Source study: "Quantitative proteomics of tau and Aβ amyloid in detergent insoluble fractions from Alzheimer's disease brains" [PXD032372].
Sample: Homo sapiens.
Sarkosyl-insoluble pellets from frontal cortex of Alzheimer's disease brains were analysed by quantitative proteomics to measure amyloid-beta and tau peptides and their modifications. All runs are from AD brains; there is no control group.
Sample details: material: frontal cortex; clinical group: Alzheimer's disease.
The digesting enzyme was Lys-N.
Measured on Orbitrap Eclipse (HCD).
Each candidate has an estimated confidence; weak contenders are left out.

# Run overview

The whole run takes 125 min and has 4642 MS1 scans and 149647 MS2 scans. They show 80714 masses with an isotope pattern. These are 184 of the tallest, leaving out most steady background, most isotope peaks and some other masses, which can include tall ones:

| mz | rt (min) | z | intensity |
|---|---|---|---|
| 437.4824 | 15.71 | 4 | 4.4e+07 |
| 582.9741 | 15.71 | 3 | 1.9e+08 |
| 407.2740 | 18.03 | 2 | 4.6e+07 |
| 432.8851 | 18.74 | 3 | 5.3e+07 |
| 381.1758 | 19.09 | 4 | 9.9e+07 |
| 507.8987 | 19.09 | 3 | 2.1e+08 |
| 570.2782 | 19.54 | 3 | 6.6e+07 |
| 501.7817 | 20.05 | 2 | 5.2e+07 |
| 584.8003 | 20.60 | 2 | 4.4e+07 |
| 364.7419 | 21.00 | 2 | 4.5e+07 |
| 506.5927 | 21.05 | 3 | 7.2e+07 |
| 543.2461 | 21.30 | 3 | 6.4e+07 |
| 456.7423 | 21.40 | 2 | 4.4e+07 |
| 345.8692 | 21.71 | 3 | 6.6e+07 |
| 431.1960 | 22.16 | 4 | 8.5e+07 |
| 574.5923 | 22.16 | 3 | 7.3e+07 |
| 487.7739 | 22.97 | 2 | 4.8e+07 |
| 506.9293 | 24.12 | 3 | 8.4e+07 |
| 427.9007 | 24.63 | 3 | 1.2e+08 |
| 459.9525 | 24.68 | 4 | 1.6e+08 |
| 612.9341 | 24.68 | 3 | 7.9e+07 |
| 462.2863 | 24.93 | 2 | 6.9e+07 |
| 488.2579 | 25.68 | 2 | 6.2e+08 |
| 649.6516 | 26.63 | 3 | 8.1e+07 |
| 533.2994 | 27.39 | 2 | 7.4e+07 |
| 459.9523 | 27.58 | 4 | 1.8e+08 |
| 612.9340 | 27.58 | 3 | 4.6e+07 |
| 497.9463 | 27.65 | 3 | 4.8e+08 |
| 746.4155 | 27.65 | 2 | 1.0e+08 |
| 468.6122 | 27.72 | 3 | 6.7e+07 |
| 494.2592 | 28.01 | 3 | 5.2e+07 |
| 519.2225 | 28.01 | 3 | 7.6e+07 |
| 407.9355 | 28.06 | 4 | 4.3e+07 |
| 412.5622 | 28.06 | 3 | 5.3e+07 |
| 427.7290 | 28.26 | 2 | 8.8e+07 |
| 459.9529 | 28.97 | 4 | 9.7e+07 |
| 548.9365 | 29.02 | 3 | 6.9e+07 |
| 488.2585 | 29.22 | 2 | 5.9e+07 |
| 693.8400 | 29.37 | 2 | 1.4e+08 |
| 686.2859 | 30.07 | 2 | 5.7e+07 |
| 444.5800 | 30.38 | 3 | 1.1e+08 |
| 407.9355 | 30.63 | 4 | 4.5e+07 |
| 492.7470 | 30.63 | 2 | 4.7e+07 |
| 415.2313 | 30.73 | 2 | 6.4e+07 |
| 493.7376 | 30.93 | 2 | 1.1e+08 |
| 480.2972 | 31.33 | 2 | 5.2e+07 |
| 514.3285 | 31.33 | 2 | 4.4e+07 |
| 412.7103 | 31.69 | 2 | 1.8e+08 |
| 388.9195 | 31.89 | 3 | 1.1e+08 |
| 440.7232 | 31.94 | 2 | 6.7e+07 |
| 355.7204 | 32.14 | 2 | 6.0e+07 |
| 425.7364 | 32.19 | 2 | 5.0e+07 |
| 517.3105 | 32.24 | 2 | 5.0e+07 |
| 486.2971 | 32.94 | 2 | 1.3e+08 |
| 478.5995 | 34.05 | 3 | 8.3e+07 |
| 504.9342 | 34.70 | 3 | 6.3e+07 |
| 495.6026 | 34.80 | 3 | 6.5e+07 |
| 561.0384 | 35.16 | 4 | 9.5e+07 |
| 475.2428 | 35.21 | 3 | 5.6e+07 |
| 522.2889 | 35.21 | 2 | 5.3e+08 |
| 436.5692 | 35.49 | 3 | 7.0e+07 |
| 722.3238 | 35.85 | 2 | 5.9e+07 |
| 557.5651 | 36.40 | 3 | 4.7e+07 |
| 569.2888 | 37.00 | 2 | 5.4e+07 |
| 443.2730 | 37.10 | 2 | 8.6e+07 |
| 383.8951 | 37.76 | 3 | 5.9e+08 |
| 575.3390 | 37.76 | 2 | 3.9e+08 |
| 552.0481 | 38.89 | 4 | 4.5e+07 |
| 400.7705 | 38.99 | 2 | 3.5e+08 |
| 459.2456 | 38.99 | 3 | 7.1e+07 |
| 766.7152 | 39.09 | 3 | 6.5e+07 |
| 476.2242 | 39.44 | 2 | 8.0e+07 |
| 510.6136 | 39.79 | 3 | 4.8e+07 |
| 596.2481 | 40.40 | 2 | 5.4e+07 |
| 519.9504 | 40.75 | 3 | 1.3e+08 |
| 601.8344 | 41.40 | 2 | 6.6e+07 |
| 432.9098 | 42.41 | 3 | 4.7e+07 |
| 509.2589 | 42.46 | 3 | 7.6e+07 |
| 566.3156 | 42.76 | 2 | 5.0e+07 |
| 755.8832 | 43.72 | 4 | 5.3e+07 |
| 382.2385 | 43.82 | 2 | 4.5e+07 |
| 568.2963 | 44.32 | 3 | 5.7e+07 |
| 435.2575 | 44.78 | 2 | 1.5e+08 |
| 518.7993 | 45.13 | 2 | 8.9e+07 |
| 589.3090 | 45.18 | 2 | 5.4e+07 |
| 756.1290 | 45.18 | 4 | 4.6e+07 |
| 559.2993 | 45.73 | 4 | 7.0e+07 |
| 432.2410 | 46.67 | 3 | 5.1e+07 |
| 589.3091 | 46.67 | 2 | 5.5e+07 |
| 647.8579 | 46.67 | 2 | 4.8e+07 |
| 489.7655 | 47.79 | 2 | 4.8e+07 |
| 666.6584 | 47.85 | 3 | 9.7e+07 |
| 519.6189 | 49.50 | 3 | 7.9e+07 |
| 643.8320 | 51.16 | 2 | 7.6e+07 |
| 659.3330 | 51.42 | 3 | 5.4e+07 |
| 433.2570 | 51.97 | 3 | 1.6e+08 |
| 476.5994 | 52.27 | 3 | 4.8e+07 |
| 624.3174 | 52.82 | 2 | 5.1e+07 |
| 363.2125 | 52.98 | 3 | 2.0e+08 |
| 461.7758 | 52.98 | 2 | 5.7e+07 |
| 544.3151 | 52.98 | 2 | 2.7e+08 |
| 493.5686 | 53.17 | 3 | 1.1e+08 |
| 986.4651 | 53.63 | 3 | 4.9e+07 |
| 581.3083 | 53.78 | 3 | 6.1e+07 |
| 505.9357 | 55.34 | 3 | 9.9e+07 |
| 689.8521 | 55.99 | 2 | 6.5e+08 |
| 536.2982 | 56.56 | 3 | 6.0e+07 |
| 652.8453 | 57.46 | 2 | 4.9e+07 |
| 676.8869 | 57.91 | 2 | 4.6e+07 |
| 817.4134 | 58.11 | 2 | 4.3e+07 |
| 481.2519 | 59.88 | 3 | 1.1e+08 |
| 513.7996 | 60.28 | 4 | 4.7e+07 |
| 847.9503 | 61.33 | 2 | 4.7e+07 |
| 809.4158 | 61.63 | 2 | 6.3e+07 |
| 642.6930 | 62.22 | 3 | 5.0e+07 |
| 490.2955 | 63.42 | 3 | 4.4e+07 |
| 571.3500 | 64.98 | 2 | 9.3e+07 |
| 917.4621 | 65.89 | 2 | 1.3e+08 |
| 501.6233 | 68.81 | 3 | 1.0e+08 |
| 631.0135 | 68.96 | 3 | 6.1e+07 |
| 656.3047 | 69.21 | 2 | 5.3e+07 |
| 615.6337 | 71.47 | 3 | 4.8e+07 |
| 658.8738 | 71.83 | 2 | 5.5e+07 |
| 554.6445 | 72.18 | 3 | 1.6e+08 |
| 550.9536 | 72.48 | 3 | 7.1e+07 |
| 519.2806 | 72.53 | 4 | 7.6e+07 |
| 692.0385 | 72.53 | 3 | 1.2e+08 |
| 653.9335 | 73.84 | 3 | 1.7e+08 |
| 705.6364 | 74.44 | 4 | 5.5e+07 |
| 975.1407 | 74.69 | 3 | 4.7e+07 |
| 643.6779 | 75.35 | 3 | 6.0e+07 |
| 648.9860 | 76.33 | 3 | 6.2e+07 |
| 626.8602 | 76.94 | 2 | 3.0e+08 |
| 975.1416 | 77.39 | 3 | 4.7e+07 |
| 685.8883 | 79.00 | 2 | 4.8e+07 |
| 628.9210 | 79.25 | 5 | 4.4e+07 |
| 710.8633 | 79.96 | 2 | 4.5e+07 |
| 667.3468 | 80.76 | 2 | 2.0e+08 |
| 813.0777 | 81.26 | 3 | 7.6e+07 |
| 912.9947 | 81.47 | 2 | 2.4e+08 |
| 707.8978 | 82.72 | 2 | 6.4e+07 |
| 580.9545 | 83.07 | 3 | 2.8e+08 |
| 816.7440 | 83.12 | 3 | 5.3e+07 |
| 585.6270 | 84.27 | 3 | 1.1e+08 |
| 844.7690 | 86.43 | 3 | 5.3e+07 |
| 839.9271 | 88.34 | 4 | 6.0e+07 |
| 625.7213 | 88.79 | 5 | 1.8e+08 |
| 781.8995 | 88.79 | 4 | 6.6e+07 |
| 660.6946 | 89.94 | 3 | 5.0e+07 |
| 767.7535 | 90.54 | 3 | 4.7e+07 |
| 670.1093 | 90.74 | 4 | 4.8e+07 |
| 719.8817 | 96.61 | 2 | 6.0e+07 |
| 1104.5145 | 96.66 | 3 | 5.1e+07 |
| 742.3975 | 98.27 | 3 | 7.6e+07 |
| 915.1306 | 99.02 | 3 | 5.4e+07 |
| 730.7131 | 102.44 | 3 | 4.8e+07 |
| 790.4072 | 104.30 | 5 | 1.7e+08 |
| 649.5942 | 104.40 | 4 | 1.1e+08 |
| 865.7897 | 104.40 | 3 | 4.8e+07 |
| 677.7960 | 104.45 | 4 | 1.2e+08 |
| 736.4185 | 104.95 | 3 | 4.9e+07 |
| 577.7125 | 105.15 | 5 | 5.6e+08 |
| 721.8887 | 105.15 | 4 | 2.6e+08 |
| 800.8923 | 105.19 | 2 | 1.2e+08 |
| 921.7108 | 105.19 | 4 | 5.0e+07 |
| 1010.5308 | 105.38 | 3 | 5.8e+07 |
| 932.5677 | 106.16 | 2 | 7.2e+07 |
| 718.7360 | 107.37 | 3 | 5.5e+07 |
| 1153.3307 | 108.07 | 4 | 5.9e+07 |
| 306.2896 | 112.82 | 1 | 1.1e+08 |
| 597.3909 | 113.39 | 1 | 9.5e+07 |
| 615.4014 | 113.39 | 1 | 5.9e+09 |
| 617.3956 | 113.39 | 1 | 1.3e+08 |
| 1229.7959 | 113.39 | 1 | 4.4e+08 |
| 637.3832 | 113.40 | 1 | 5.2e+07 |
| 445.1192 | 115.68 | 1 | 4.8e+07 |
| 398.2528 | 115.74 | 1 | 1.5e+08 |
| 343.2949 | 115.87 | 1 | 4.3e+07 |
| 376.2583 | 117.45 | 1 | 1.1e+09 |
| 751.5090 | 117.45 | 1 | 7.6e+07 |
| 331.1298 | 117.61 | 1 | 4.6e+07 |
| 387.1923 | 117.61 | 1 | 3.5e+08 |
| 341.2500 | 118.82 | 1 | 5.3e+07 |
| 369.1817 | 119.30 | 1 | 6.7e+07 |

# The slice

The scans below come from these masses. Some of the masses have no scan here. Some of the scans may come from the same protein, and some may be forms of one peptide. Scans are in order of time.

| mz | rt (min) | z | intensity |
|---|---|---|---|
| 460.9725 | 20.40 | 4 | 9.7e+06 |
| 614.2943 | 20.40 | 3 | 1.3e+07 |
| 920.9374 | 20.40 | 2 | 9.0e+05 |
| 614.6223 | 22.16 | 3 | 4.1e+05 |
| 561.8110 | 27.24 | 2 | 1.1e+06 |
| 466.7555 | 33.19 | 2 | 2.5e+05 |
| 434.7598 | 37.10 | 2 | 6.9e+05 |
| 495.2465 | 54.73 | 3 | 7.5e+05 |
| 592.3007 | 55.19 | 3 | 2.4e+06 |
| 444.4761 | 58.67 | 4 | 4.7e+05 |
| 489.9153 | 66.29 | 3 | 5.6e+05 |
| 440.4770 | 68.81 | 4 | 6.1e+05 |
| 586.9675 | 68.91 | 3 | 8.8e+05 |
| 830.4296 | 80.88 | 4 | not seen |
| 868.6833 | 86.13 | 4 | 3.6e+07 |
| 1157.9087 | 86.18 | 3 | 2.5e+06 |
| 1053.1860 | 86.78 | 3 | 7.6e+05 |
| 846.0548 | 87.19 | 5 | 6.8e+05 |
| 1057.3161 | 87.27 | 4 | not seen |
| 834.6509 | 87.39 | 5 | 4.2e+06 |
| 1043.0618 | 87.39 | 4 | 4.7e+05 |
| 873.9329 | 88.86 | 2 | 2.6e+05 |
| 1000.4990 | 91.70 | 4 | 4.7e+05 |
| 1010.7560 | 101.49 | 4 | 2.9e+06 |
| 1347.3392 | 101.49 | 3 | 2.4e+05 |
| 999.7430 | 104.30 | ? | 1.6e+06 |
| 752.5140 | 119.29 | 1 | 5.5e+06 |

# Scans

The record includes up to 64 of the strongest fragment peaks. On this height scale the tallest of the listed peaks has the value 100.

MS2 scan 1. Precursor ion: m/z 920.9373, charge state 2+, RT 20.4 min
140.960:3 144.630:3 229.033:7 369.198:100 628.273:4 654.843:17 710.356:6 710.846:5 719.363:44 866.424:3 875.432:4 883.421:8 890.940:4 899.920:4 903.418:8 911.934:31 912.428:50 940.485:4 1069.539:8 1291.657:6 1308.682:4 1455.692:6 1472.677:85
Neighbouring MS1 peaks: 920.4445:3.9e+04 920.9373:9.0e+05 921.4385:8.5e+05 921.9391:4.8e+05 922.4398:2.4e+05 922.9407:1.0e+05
Peptide: KC[Carbamidomethyl]DEPILSNRSGDHRG, 0.90
Fragment matches:
369.198	y3
628.273	y6
654.843	y12++
710.356	y13-H2O++
710.846	y13-NH3++
719.363	y13++
883.421	b15++
911.934	precursor-H2O++
912.428	precursor-NH3++
1291.657	y12-NH3
1308.682	y12
1472.677	b13

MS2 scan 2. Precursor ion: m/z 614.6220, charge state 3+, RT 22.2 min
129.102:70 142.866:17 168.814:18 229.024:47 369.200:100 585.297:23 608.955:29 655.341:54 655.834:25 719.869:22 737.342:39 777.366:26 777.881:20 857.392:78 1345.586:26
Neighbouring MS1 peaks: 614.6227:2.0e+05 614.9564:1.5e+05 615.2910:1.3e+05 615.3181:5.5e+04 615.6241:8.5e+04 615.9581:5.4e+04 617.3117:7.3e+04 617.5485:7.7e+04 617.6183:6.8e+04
Compared with scan 1, this peptide measures about 0.98 Da heavier. Recurring here: that scan's y3. Moved by the same mass, divided by the ion's charge: that scan's y12++ to 655.341, y13++ to 719.869.
Peptide: KC[Carbamidomethyl]DEPILSN[Deamidated]RSGDHRG, 0.80
Fragment matches:
369.200	y3
608.955	precursor-NH3+++
655.341	y12++
719.869	y13++
737.342	b13++
777.366	y14++
857.392	y15++

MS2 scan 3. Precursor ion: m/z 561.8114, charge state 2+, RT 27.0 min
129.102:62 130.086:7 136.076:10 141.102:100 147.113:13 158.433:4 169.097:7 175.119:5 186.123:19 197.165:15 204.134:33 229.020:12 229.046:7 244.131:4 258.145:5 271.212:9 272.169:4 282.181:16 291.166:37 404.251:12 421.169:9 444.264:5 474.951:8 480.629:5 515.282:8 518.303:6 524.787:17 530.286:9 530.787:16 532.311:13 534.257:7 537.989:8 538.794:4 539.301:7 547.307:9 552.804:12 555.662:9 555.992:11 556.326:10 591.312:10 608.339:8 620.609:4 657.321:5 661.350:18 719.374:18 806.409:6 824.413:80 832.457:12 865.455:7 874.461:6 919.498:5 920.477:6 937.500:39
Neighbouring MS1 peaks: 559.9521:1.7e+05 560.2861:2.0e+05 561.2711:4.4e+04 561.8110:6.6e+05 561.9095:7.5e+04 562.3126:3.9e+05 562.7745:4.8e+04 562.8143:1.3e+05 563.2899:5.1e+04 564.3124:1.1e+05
Peptide: [Carbamidomethyl]-KLYEQLSGK, 0.85 or K[Carbamidomethyl]LYEQLSGK, 0.05
Localization is not certain.
Fragment matches (first sequence):
129.102	y1-H2O
130.086	y1-NH3
136.076	Y immonium
147.113	y1
186.123	b1
204.134	y2
258.145	y5-NH3++
271.212	a2
282.181	b2-NH3
291.166	y3
404.251	y4
421.169	int. YEQ
444.264	b3-H2O
515.282	y5-NH3
532.311	y5
534.257	int. LYEQ
552.804	precursor-H2O++
591.312	b4
661.350	y6
719.374	b5
806.409	y7-H2O
824.413	y7
832.457	b6
919.498	b7
920.477	y8-NH3
937.500	y8

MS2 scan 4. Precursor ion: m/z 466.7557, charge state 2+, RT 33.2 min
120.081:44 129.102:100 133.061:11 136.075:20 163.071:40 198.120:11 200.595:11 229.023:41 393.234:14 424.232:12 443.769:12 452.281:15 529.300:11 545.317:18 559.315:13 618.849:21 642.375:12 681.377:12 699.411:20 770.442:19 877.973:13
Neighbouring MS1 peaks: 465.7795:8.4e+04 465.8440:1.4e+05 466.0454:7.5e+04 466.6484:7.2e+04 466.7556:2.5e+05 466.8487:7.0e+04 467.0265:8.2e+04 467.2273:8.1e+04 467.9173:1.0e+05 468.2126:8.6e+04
Peptide: KEGTLLGASG, 0.90
Fragment matches:
163.071	y2
529.300	b5
642.375	b6
699.411	b7
770.442	b8

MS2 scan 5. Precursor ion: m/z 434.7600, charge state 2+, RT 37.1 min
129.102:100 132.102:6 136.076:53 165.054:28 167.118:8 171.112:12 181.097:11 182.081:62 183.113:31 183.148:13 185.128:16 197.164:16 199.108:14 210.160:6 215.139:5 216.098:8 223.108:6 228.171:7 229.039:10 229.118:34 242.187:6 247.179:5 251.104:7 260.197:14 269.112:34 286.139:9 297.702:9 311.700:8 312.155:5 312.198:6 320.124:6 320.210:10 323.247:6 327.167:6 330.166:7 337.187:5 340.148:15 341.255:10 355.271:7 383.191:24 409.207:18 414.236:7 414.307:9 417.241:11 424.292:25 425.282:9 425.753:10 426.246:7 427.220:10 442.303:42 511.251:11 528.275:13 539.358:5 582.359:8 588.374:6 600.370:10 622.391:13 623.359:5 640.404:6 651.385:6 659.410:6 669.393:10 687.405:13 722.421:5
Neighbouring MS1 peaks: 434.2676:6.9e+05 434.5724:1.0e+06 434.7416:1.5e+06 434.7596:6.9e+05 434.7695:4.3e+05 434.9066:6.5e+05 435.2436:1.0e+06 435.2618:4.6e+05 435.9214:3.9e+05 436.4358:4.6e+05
Peptide: KVLTPTQ[Ammonia-loss]V, 0.75
Fragment matches:
210.160	b2-H2O
228.171	b2
229.118	y2
311.700	b6-H2O++
312.155	y3-H2O
323.247	b3-H2O
330.166	y3
341.255	b3
409.207	y4-H2O
414.307	a4
424.292	b4-H2O
425.282	b4-NH3
425.753	precursor-H2O++
426.246	precursor-NH3++
427.220	y4
442.303	b4
539.358	b5
622.391	b6-H2O
640.404	b6

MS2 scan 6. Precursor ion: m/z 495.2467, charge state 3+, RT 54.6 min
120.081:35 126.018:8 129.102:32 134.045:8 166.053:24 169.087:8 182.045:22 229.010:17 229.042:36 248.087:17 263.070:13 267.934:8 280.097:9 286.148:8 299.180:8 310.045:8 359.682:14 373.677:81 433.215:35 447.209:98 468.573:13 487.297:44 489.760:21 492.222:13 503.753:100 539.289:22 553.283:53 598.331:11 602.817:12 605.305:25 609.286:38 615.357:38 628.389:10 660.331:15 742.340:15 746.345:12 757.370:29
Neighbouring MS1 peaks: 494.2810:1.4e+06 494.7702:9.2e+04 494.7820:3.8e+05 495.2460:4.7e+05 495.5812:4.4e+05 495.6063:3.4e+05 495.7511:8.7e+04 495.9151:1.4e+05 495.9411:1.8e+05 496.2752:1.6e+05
Peptide: REWHHFLVVNM[Oxidation], 0.99
Fragment matches:
120.081	F immonium
166.053	y1
263.070	y2-NH3
280.097	y2
286.148	b2
373.677	b5++
447.209	b6++
503.753	b7++
553.283	b8++
602.817	b9++
609.286	b4
746.345	b5

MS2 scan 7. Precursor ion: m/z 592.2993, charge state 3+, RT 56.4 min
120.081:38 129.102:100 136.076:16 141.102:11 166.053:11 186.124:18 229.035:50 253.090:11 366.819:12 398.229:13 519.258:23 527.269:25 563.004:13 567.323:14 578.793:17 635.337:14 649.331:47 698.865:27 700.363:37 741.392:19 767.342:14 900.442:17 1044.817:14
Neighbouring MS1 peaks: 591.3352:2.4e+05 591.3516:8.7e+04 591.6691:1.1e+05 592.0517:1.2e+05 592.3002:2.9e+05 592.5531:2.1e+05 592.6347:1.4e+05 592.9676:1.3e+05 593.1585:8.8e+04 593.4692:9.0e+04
Relative to scan 6, the neutral mass is about 291.16 Da heavier. The peaks in common include that scan's y1. Shifted by that mass, divided by the ion's charge: that scan's b4 to 900.442 (b6 here), b5++ to 519.258 (b7++ here), b7++ to 649.331 (b9++ here), b8++ to 698.865 (b10++ here).
Peptide: KYREWHHFLVVNM[Oxidation], 0.90
Fragment matches:
120.081	F immonium
136.076	Y immonium
166.053	y1
519.258	b7++
649.331	b9++
698.865	b10++
900.442	b6

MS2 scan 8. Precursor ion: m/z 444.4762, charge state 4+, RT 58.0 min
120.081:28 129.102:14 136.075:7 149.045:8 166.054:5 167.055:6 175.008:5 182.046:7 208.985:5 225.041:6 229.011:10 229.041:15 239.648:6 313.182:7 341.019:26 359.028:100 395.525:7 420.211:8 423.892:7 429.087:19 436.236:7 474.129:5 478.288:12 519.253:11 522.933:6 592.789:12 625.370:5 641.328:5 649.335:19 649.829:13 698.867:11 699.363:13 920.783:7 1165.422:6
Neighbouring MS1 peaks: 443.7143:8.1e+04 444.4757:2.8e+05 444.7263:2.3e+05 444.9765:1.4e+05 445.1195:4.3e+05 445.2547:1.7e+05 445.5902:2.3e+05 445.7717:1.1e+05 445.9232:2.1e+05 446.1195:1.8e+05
The same neutral mass as scan 7, in a different charge state, but 2 min later. Recurring here: that scan's b7++, b9++, b10++ and y1.
Peptide: KYREWHHFLVVNM[Oxidation], 0.90
Fragment matches:
120.081	F immonium
136.075	Y immonium
166.054	y1
395.525	b8+++
519.253	b7++
592.789	b8++
649.335	b9++
698.867	b10++
699.363	b10++ M+1

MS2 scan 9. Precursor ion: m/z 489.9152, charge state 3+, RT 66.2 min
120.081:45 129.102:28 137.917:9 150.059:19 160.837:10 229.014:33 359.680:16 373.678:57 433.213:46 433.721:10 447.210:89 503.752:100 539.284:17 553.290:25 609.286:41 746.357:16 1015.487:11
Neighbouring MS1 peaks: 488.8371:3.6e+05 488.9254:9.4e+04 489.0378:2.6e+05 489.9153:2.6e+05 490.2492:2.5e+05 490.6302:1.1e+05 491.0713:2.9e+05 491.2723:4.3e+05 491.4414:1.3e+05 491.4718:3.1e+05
Against scan 6, this peptide measures about 15.99 Da lighter. The peaks in common include scan 6's b4, b5, b5++, b6++, b7++ and b8++. Shifted by that mass: that scan's y1 to 150.059.
Peptide: REWHHFLVVNM, 0.99
Fragment matches:
120.081	F immonium
150.059	y1
373.678	b5++
447.210	b6++
503.752	b7++
553.290	b8++
609.286	b4
746.357	b5

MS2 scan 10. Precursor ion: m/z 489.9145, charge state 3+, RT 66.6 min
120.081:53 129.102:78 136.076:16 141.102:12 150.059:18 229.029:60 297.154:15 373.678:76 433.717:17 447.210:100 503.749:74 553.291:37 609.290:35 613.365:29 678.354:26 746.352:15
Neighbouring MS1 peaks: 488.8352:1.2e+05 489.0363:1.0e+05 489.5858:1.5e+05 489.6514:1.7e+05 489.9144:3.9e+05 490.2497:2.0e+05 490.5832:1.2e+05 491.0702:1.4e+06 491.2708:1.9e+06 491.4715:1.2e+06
The same precursor as scan 9 and at about the same time. Recurring here: scan 9's b4, b5, b5++, b6++, b7++, b8++ and y1.
Peptide: REWHHFLVVNM, 0.99
Fragment matches:
120.081	F immonium
150.059	y1
373.678	b5++
447.210	b6++
503.749	b7++
553.291	b8++
609.290	b4
746.352	b5

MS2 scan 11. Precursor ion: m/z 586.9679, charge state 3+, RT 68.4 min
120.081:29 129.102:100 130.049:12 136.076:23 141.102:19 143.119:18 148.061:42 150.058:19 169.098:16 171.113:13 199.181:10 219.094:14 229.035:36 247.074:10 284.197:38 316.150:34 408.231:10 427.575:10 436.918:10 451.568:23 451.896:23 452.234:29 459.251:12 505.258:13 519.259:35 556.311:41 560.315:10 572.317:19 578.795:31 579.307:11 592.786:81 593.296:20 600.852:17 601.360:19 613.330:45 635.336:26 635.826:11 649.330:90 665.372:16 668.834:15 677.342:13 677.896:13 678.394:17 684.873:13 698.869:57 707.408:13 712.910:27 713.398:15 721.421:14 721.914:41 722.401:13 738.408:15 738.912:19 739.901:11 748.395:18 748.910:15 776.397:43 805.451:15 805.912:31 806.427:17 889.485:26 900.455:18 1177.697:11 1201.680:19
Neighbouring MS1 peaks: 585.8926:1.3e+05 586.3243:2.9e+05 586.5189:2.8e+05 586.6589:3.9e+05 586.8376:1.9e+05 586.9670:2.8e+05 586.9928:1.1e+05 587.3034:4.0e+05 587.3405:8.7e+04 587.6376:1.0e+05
Compared with scan 8, this peptide measures about 15.99 Da lighter. Recurring here: that scan's b7++, b8++, b9++ and b10++. Shifted by that mass: that scan's y1 to 150.058.
Peptide: KYREWHHFLVVNM, 0.99
Fragment matches:
120.081	F immonium
136.076	Y immonium
150.058	y1
247.074	y2-NH3
519.259	b7++
592.786	b8++
649.330	b9++
698.869	b10++
722.401	y6
739.901	b11-NH3++
748.395	b11++
900.455	b6

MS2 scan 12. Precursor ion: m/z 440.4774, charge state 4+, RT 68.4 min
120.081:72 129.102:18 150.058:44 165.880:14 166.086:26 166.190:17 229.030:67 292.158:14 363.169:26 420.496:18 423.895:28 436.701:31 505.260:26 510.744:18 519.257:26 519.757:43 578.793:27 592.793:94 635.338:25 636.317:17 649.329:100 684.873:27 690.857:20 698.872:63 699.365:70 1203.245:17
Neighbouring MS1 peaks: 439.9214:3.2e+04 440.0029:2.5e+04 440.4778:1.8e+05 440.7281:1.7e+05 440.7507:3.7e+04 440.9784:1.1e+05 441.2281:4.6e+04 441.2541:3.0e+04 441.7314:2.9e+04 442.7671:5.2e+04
Same neutral mass as scan 11, in a different charge state and at about the same time. The peaks in common include scan 11's b7++, b8++, b9++, b10++ and y1.
Peptide: KYREWHHFLVVNM, 0.90
Fragment matches:
120.081	F immonium
150.058	y1
363.169	y3
510.744	b7-NH3++
519.257	b7++
592.793	b8++
649.329	b9++
698.872	b10++

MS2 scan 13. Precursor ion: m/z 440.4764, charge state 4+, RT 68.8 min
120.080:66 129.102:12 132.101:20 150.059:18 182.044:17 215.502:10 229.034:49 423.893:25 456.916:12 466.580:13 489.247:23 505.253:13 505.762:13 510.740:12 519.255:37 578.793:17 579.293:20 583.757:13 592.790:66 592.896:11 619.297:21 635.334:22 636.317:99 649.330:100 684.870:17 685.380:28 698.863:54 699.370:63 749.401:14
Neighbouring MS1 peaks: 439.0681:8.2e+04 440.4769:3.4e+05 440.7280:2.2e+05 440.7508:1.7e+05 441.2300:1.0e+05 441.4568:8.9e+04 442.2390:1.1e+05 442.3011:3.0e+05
Same precursor as scan 12 and at about the same time. The peaks in common include scan 12's b7++, b8++, b9++, b10++ and y1.
Peptide: KYREWHHFLVVNM, 0.90
Fragment matches:
120.080	F immonium
150.059	y1
510.740	b7-NH3++
519.255	b7++
592.790	b8++
649.330	b9++
698.863	b10++
699.370	b10++ M+1

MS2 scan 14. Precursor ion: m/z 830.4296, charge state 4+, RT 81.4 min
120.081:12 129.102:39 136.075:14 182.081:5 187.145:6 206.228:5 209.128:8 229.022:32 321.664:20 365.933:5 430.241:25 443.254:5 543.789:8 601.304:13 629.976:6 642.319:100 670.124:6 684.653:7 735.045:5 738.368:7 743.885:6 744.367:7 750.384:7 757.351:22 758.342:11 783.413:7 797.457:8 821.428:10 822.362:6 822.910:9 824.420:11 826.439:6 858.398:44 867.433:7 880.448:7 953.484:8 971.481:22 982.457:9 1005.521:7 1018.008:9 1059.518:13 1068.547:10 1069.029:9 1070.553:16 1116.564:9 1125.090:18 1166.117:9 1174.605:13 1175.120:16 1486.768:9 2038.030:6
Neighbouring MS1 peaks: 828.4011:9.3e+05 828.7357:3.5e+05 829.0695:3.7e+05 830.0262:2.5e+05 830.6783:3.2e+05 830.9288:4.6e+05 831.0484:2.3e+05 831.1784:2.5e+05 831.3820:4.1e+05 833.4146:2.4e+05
Peptide: KNRPTSISW[Oxidation]DGLDSGKLYTLVLTDPDAPSR, 0.35
Fragment matches:
136.075	Y immonium
321.664	y6++
430.241	y4
543.789	b9++
601.304	b10++
642.319	y6
750.384	b20+++
757.351	y7
783.413	b21+++
797.457	b7
858.398	y8
953.484	y9-H2O
971.481	y9
1018.008	b18++
1059.518	b19-H2O++
1068.547	b19++
1070.553	y10
1116.564	b20-NH3++
1125.090	b20++
1166.117	b21-NH3++
1174.605	b21++

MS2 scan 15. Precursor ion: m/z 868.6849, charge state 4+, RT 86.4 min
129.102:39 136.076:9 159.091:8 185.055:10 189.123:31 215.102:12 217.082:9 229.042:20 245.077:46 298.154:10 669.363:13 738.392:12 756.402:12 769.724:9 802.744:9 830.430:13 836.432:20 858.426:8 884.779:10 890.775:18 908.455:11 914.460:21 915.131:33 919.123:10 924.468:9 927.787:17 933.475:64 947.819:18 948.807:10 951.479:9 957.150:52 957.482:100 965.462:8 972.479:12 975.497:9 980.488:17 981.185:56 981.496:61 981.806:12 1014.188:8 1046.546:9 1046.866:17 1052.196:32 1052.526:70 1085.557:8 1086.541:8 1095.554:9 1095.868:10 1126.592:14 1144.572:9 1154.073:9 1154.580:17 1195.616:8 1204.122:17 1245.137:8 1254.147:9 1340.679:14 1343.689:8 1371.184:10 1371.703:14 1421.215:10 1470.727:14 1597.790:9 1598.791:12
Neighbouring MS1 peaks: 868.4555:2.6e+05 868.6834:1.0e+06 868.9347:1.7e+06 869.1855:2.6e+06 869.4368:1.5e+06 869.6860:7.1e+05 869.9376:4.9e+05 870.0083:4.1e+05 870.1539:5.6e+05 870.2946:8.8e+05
Peptide: KWSGPLSLQEVDEQPQHPLHVTYAGAAVDELG, 0.99
Fragment matches:
136.076	Y immonium
159.091	W immonium
189.123	y2
298.154	b2-NH3
669.363	b6
738.392	b7-H2O
756.402	b7
769.724	b20+++
802.744	b21+++
836.432	b22+++
890.775	b23+++
914.460	b24+++
933.475	b25+++
957.150	b26+++
957.482	b26+++ M+1
965.462	y10
980.488	b17++
1052.196	b29+++
1052.526	b29+++ M+1
1085.557	b19++
1126.592	b10
1154.073	b20++
1154.580	b20++ M+1
1245.137	b22-H2O++
1254.147	b22++
1340.679	b12
1371.184	b24++
1470.727	b27++
1597.790	b14
1598.791	b14 M+1

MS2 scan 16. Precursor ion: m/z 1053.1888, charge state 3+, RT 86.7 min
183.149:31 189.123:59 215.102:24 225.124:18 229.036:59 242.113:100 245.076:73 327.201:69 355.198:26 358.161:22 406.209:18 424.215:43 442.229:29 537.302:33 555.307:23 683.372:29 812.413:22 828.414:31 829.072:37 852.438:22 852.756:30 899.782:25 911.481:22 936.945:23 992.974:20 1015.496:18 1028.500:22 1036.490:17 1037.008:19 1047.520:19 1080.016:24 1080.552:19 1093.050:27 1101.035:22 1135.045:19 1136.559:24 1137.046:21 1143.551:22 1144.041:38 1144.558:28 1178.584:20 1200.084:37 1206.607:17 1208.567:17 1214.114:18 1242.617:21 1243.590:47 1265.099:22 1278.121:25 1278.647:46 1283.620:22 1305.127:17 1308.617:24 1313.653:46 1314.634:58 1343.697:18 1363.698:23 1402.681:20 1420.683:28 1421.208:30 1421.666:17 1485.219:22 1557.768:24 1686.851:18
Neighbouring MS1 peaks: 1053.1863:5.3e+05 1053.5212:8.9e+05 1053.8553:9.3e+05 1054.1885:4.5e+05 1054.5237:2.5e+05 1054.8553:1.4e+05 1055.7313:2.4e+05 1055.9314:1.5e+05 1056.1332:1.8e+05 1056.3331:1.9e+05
Relative to scan 15, the neutral mass is about 314.17 Da lighter. The peaks in common include scan 15's y2. Shifted by that mass, divided by the ion's charge: scan 15's b6 to 355.198 (b4 here), b7 to 442.229 (b5 here), b10 to 812.413 (b8 here), b14 to 1283.620 (b12 here), b24++ to 1214.114 (b22++ here).
Peptide: SGPLSLQEVDEQPQHPLHVTYAGAAVDELG, 0.99
Fragment matches:
189.123	y2
242.113	b3
327.201	a4
355.198	b4
358.161	int. DEL
424.215	b5-H2O
442.229	b5
537.302	b6-H2O
555.307	b6
683.372	b7
812.413	b8
911.481	b9
1047.520	precursor-NH3+++
1178.584	b21++
1214.114	b22++
1242.617	b23++
1278.121	b24++
1283.620	b12
1305.127	b25-NH3++
1313.653	b25++
1420.683	b27++
1485.219	b28++

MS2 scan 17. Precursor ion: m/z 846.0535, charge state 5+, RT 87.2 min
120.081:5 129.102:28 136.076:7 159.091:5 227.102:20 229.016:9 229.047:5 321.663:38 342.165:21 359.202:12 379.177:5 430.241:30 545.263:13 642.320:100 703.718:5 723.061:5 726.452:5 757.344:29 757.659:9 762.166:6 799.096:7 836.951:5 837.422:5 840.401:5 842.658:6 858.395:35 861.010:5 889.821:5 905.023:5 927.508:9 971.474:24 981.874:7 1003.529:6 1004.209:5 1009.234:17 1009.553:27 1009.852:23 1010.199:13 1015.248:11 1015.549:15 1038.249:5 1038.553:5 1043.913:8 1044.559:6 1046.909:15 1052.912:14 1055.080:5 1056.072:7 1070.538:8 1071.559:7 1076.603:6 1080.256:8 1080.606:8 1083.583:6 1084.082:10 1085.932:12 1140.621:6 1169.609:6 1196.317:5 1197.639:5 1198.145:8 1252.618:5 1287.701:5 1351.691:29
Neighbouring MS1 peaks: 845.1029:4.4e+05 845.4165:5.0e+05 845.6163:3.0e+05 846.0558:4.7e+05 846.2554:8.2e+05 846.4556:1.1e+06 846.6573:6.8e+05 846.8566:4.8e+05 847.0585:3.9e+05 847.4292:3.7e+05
Peptide: KVLTPTQVK[Carbamidomethyl]NRPTSISWDGLDSGKLYTLVLTDPDAPSR, 0.25
Fragment matches:
136.076	Y immonium
159.091	W immonium
321.663	y6++
359.202	y3
379.177	y7++
430.241	y4
545.263	y5
642.320	y6
703.718	b18+++
757.344	y7
842.658	precursor-NH3^5
858.395	y8
861.010	b15++
971.474	y9
1052.912	b28+++
1055.080	b18++
1070.538	y10
1083.583	b19++
1084.082	b19++ M+1
1085.932	b29+++
1197.639	b21++
1198.145	b21++ M+1

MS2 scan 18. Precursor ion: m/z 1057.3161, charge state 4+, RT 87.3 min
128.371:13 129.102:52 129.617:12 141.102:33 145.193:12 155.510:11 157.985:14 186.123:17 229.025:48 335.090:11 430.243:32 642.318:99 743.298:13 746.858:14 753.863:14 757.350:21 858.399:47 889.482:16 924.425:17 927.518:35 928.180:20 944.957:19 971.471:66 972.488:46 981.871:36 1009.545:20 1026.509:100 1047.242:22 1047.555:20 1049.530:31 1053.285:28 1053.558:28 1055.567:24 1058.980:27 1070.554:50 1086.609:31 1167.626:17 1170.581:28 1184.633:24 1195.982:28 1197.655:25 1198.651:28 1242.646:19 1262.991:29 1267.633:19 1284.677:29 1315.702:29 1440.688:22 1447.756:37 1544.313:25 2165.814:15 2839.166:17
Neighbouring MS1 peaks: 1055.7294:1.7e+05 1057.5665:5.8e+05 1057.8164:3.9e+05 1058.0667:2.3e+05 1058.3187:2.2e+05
Peptide: no peptide assigned

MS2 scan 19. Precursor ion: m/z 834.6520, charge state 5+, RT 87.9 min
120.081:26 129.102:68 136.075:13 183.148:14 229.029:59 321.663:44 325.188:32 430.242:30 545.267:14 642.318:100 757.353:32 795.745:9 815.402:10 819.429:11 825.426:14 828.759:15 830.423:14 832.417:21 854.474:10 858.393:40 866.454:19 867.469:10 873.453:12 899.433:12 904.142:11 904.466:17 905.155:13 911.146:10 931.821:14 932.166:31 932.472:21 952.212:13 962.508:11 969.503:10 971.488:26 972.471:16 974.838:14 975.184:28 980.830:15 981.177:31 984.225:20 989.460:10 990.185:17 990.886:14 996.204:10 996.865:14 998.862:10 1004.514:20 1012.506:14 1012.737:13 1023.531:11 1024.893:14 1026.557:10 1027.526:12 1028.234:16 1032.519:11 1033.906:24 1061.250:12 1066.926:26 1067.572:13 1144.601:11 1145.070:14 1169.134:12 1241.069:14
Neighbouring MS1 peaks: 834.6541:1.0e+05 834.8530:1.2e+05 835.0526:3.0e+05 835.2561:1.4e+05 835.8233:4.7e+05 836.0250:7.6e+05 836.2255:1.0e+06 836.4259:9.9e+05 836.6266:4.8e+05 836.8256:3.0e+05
Peptide: KVLTPTQVKNRPTSISWDGLDSGKLYTLVLTDPDAPSR, 0.90
Fragment matches:
136.075	Y immonium
321.663	y6++
430.242	y4
545.267	y5
642.318	y6
757.353	y7
858.393	y8
962.508	b26+++
971.488	y9
996.204	b27+++
1026.557	b18++
1033.906	b28+++
1066.926	b29+++
1169.134	b21++

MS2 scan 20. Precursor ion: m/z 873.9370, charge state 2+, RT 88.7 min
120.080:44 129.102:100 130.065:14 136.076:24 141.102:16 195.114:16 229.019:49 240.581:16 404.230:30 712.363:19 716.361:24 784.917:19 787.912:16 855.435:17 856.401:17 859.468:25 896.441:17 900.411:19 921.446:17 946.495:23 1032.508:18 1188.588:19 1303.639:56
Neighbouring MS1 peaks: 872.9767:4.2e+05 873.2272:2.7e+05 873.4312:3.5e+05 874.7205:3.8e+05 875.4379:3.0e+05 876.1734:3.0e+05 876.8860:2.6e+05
Peptide: KFQPQSPDFLDITNP, 0.90
Fragment matches:
120.080	F immonium
404.230	b3
716.361	b6
1188.588	b10
1303.639	b11

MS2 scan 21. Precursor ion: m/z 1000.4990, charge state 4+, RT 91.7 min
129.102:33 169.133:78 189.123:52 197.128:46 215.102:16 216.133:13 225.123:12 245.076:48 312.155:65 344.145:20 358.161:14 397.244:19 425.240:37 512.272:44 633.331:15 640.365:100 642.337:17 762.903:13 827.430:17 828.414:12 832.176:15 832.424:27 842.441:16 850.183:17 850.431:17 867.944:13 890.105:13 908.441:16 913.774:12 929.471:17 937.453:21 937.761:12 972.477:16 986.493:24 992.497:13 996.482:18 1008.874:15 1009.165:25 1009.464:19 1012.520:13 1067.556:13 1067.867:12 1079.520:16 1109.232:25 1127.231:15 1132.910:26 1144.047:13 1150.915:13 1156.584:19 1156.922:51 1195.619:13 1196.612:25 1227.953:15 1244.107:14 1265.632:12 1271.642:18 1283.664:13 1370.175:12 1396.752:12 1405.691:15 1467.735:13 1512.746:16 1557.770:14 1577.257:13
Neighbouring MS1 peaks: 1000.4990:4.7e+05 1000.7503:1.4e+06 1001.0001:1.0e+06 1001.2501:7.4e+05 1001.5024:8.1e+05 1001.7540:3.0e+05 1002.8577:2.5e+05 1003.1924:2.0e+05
Relative to scan 15, this peptide measures about 527.26 Da heavier. Recurring here: that scan's y2. Moved by the same mass, divided by the ion's charge: that scan's b6 to 1196.612 (b11 here), b7 to 1283.664 (b12 here), b17++ to 1244.107 (b22++ here), b25+++ to 1109.232 (b30+++ here), b26+++ to 1132.910 (b31+++ here).
Peptide: PVDLSKW[Oxidation]SGPLSLQEVDEQPQHPLHVTYAGAAVDELG, 0.90
Fragment matches:
169.133	a2
189.123	y2
197.128	b2
215.102	int. VD
216.133	int. SK
245.076	int. DE
312.155	b3
344.145	int. EVD
358.161	int. DEL
397.244	a4
425.240	b4
512.272	b5
633.331	b12-H2O++
640.365	b6
642.337	b12++
762.903	b14++
827.430	b15++
842.441	b7
867.944	b16-H2O++
929.471	b8
986.493	b9
1109.232	b30+++
1132.910	b31+++
1156.584	b32+++
1156.922	b32+++ M+1
1196.612	b11
1227.953	b34+++
1244.107	b22++
1265.632	b12-H2O
1283.664	b12
1396.752	b13
1512.746	y15

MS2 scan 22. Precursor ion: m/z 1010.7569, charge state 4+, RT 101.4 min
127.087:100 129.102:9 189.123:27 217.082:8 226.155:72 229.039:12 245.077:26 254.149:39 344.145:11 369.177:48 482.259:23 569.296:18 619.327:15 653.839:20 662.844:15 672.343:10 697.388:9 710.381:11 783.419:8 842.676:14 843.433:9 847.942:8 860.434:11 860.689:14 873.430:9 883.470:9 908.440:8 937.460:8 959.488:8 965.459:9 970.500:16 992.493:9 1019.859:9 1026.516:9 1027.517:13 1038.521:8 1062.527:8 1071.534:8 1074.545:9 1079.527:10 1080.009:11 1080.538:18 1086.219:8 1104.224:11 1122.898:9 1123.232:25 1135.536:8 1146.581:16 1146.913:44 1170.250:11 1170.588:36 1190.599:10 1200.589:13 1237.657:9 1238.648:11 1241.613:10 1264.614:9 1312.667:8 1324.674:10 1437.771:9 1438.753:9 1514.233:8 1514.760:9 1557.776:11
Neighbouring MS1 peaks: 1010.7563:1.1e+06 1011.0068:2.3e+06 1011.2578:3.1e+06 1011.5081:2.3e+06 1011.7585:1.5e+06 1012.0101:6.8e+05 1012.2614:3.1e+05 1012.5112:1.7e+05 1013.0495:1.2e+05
Relative to scan 21, the neutral mass is about 41.03 Da heavier. Recurring here: that scan's y2. Moved by the same mass: scan 21's b7 to 883.470, b8 to 970.500, b9 to 1027.517, b11 to 1237.657, b12 to 1324.674.
Peptide: [Carbamidomethyl]-PVDLSKWSGPLSLQEVDEQPQHPLHVTYAGAAVDELG, 0.75
Fragment matches:
127.087	a1
189.123	y2
217.082	int. DE-CO
226.155	a2
245.077	int. DE
254.149	b2
344.145	int. EVD
369.177	b3
482.259	b4
569.296	b5
619.327	b11++
653.839	b12-H2O++
662.844	b12++
697.388	b6
710.381	b13-H2O++
783.419	b14++
847.942	b15++
883.470	b7
965.459	y10
970.500	b8
1027.517	b9
1074.545	b19-H2O++
1122.898	b30+++
1123.232	b30+++ M+1
1146.581	b31+++
1146.913	b31+++ M+1
1170.250	b32+++
1170.588	b32+++ M+1
1237.657	b11
1241.613	b34+++
1264.614	b22++
1324.674	b12
1437.771	b13

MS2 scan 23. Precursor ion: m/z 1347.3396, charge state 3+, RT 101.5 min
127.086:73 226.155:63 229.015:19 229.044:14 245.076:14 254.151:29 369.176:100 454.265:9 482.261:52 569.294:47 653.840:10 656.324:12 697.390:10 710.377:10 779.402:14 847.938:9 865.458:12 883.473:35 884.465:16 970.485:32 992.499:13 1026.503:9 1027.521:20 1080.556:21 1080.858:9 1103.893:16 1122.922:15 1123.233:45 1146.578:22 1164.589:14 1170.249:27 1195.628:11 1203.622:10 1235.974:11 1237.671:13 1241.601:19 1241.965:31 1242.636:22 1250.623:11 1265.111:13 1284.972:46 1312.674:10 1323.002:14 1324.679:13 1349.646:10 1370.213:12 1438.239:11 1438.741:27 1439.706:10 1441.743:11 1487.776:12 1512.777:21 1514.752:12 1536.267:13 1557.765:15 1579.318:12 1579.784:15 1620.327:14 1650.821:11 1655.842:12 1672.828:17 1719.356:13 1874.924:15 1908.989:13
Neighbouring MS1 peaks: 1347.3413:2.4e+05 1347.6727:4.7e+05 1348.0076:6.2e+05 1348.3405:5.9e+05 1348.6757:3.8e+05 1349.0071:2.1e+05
Peptide: [Carbamidomethyl]-PVDLSKWSGPLSLQEVDEQPQHPLHVTYAGAAVDELG, 0.40
Fragment matches:
127.086	a1
226.155	a2
245.076	int. DE
254.151	b2
369.176	b3
454.265	a4
482.261	b4
569.294	b5
653.840	b12-H2O++
656.324	y7-H2O
697.390	b6
710.377	b13-H2O++
847.938	b15++
865.458	b7-H2O
883.473	b7
970.485	b8
1027.521	b9
1164.589	y22-H2O++
1237.671	b11
1324.679	b12
1349.646	y25-H2O++
1438.239	b25++
1438.741	b25++ M+1
1487.776	b26++
1512.777	y15
1719.356	b31++
1874.924	y18
1908.989	b17

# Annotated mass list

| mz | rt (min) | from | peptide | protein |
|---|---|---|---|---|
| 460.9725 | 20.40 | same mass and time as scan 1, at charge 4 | KC[Carbamidomethyl]DEPILSNRSGDHRG | PEBP1 |
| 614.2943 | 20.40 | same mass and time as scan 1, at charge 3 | KC[Carbamidomethyl]DEPILSNRSGDHRG | PEBP1 |
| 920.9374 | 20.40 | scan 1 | KC[Carbamidomethyl]DEPILSNRSGDHRG | PEBP1 |
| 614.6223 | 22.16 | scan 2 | KC[Carbamidomethyl]DEPILSN[Deamidated]RSGDHRG (uncertain) | PEBP1, if the peptide is right |
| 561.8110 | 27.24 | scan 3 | [Carbamidomethyl]-KLYEQLSGK (site uncertain) | PEBP1 |
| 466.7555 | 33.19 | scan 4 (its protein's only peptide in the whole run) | KEGTLLGASG | IGSF9B (rests on one peptide) |
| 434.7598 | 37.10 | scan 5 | KVLTPTQ[Ammonia-loss]V (uncertain) | PEBP1, if the peptide is right |
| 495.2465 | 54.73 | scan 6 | REWHHFLVVNM[Oxidation] | PEBP1 |
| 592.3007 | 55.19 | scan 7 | KYREWHHFLVVNM[Oxidation] | PEBP1 |
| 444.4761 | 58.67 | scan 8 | KYREWHHFLVVNM[Oxidation] | PEBP1 |
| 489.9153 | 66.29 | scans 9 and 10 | REWHHFLVVNM | PEBP1 |
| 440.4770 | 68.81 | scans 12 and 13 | KYREWHHFLVVNM | PEBP1 |
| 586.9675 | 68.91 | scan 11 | KYREWHHFLVVNM | PEBP1 |
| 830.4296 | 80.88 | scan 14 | KNRPTSISW[Oxidation]DGLDSGKLYTLVLTDPDAPSR (only a guess) | PEBP1, if the peptide is right |
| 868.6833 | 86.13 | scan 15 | KWSGPLSLQEVDEQPQHPLHVTYAGAAVDELG | PEBP1 |
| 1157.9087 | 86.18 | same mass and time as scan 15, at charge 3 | KWSGPLSLQEVDEQPQHPLHVTYAGAAVDELG | PEBP1 |
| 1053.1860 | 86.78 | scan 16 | SGPLSLQEVDEQPQHPLHVTYAGAAVDELG | PEBP1 |
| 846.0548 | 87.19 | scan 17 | KVLTPTQVK[Carbamidomethyl]NRPTSISWDGLDSGKLYTLVLTDPDAPSR (only a guess) | PEBP1, if the peptide is right |
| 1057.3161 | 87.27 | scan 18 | unlabelled | - |
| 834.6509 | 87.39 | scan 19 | KVLTPTQVKNRPTSISWDGLDSGKLYTLVLTDPDAPSR | PEBP1 |
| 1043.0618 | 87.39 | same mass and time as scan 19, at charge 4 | KVLTPTQVKNRPTSISWDGLDSGKLYTLVLTDPDAPSR | PEBP1 |
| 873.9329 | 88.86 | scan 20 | KFQPQSPDFLDITNP | UFD1 |
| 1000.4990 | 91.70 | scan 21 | PVDLSKW[Oxidation]SGPLSLQEVDEQPQHPLHVTYAGAAVDELG | PEBP1 |
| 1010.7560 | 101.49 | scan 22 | [Carbamidomethyl]-PVDLSKWSGPLSLQEVDEQPQHPLHVTYAGAAVDELG (uncertain) | PEBP1, if the peptide is right |
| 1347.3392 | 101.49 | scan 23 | [Carbamidomethyl]-PVDLSKWSGPLSLQEVDEQPQHPLHVTYAGAAVDELG (only a guess) | PEBP1, if the peptide is right |
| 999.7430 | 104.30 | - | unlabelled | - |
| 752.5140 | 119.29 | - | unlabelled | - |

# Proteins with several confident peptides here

- Scans 1, 3, 6, 7, 8, 9, 10, 11, 12, 13, 15, 16, 19 and 21: 8 peptides of Phosphatidylethanolamine-binding protein 1 (PEBP1, P30086). These scans cover residues 2-76, 80-92, 132-147 and 179-187 of its 187 residues. Scans 2, 5, 14, 17, 22 and 23 may belong here too.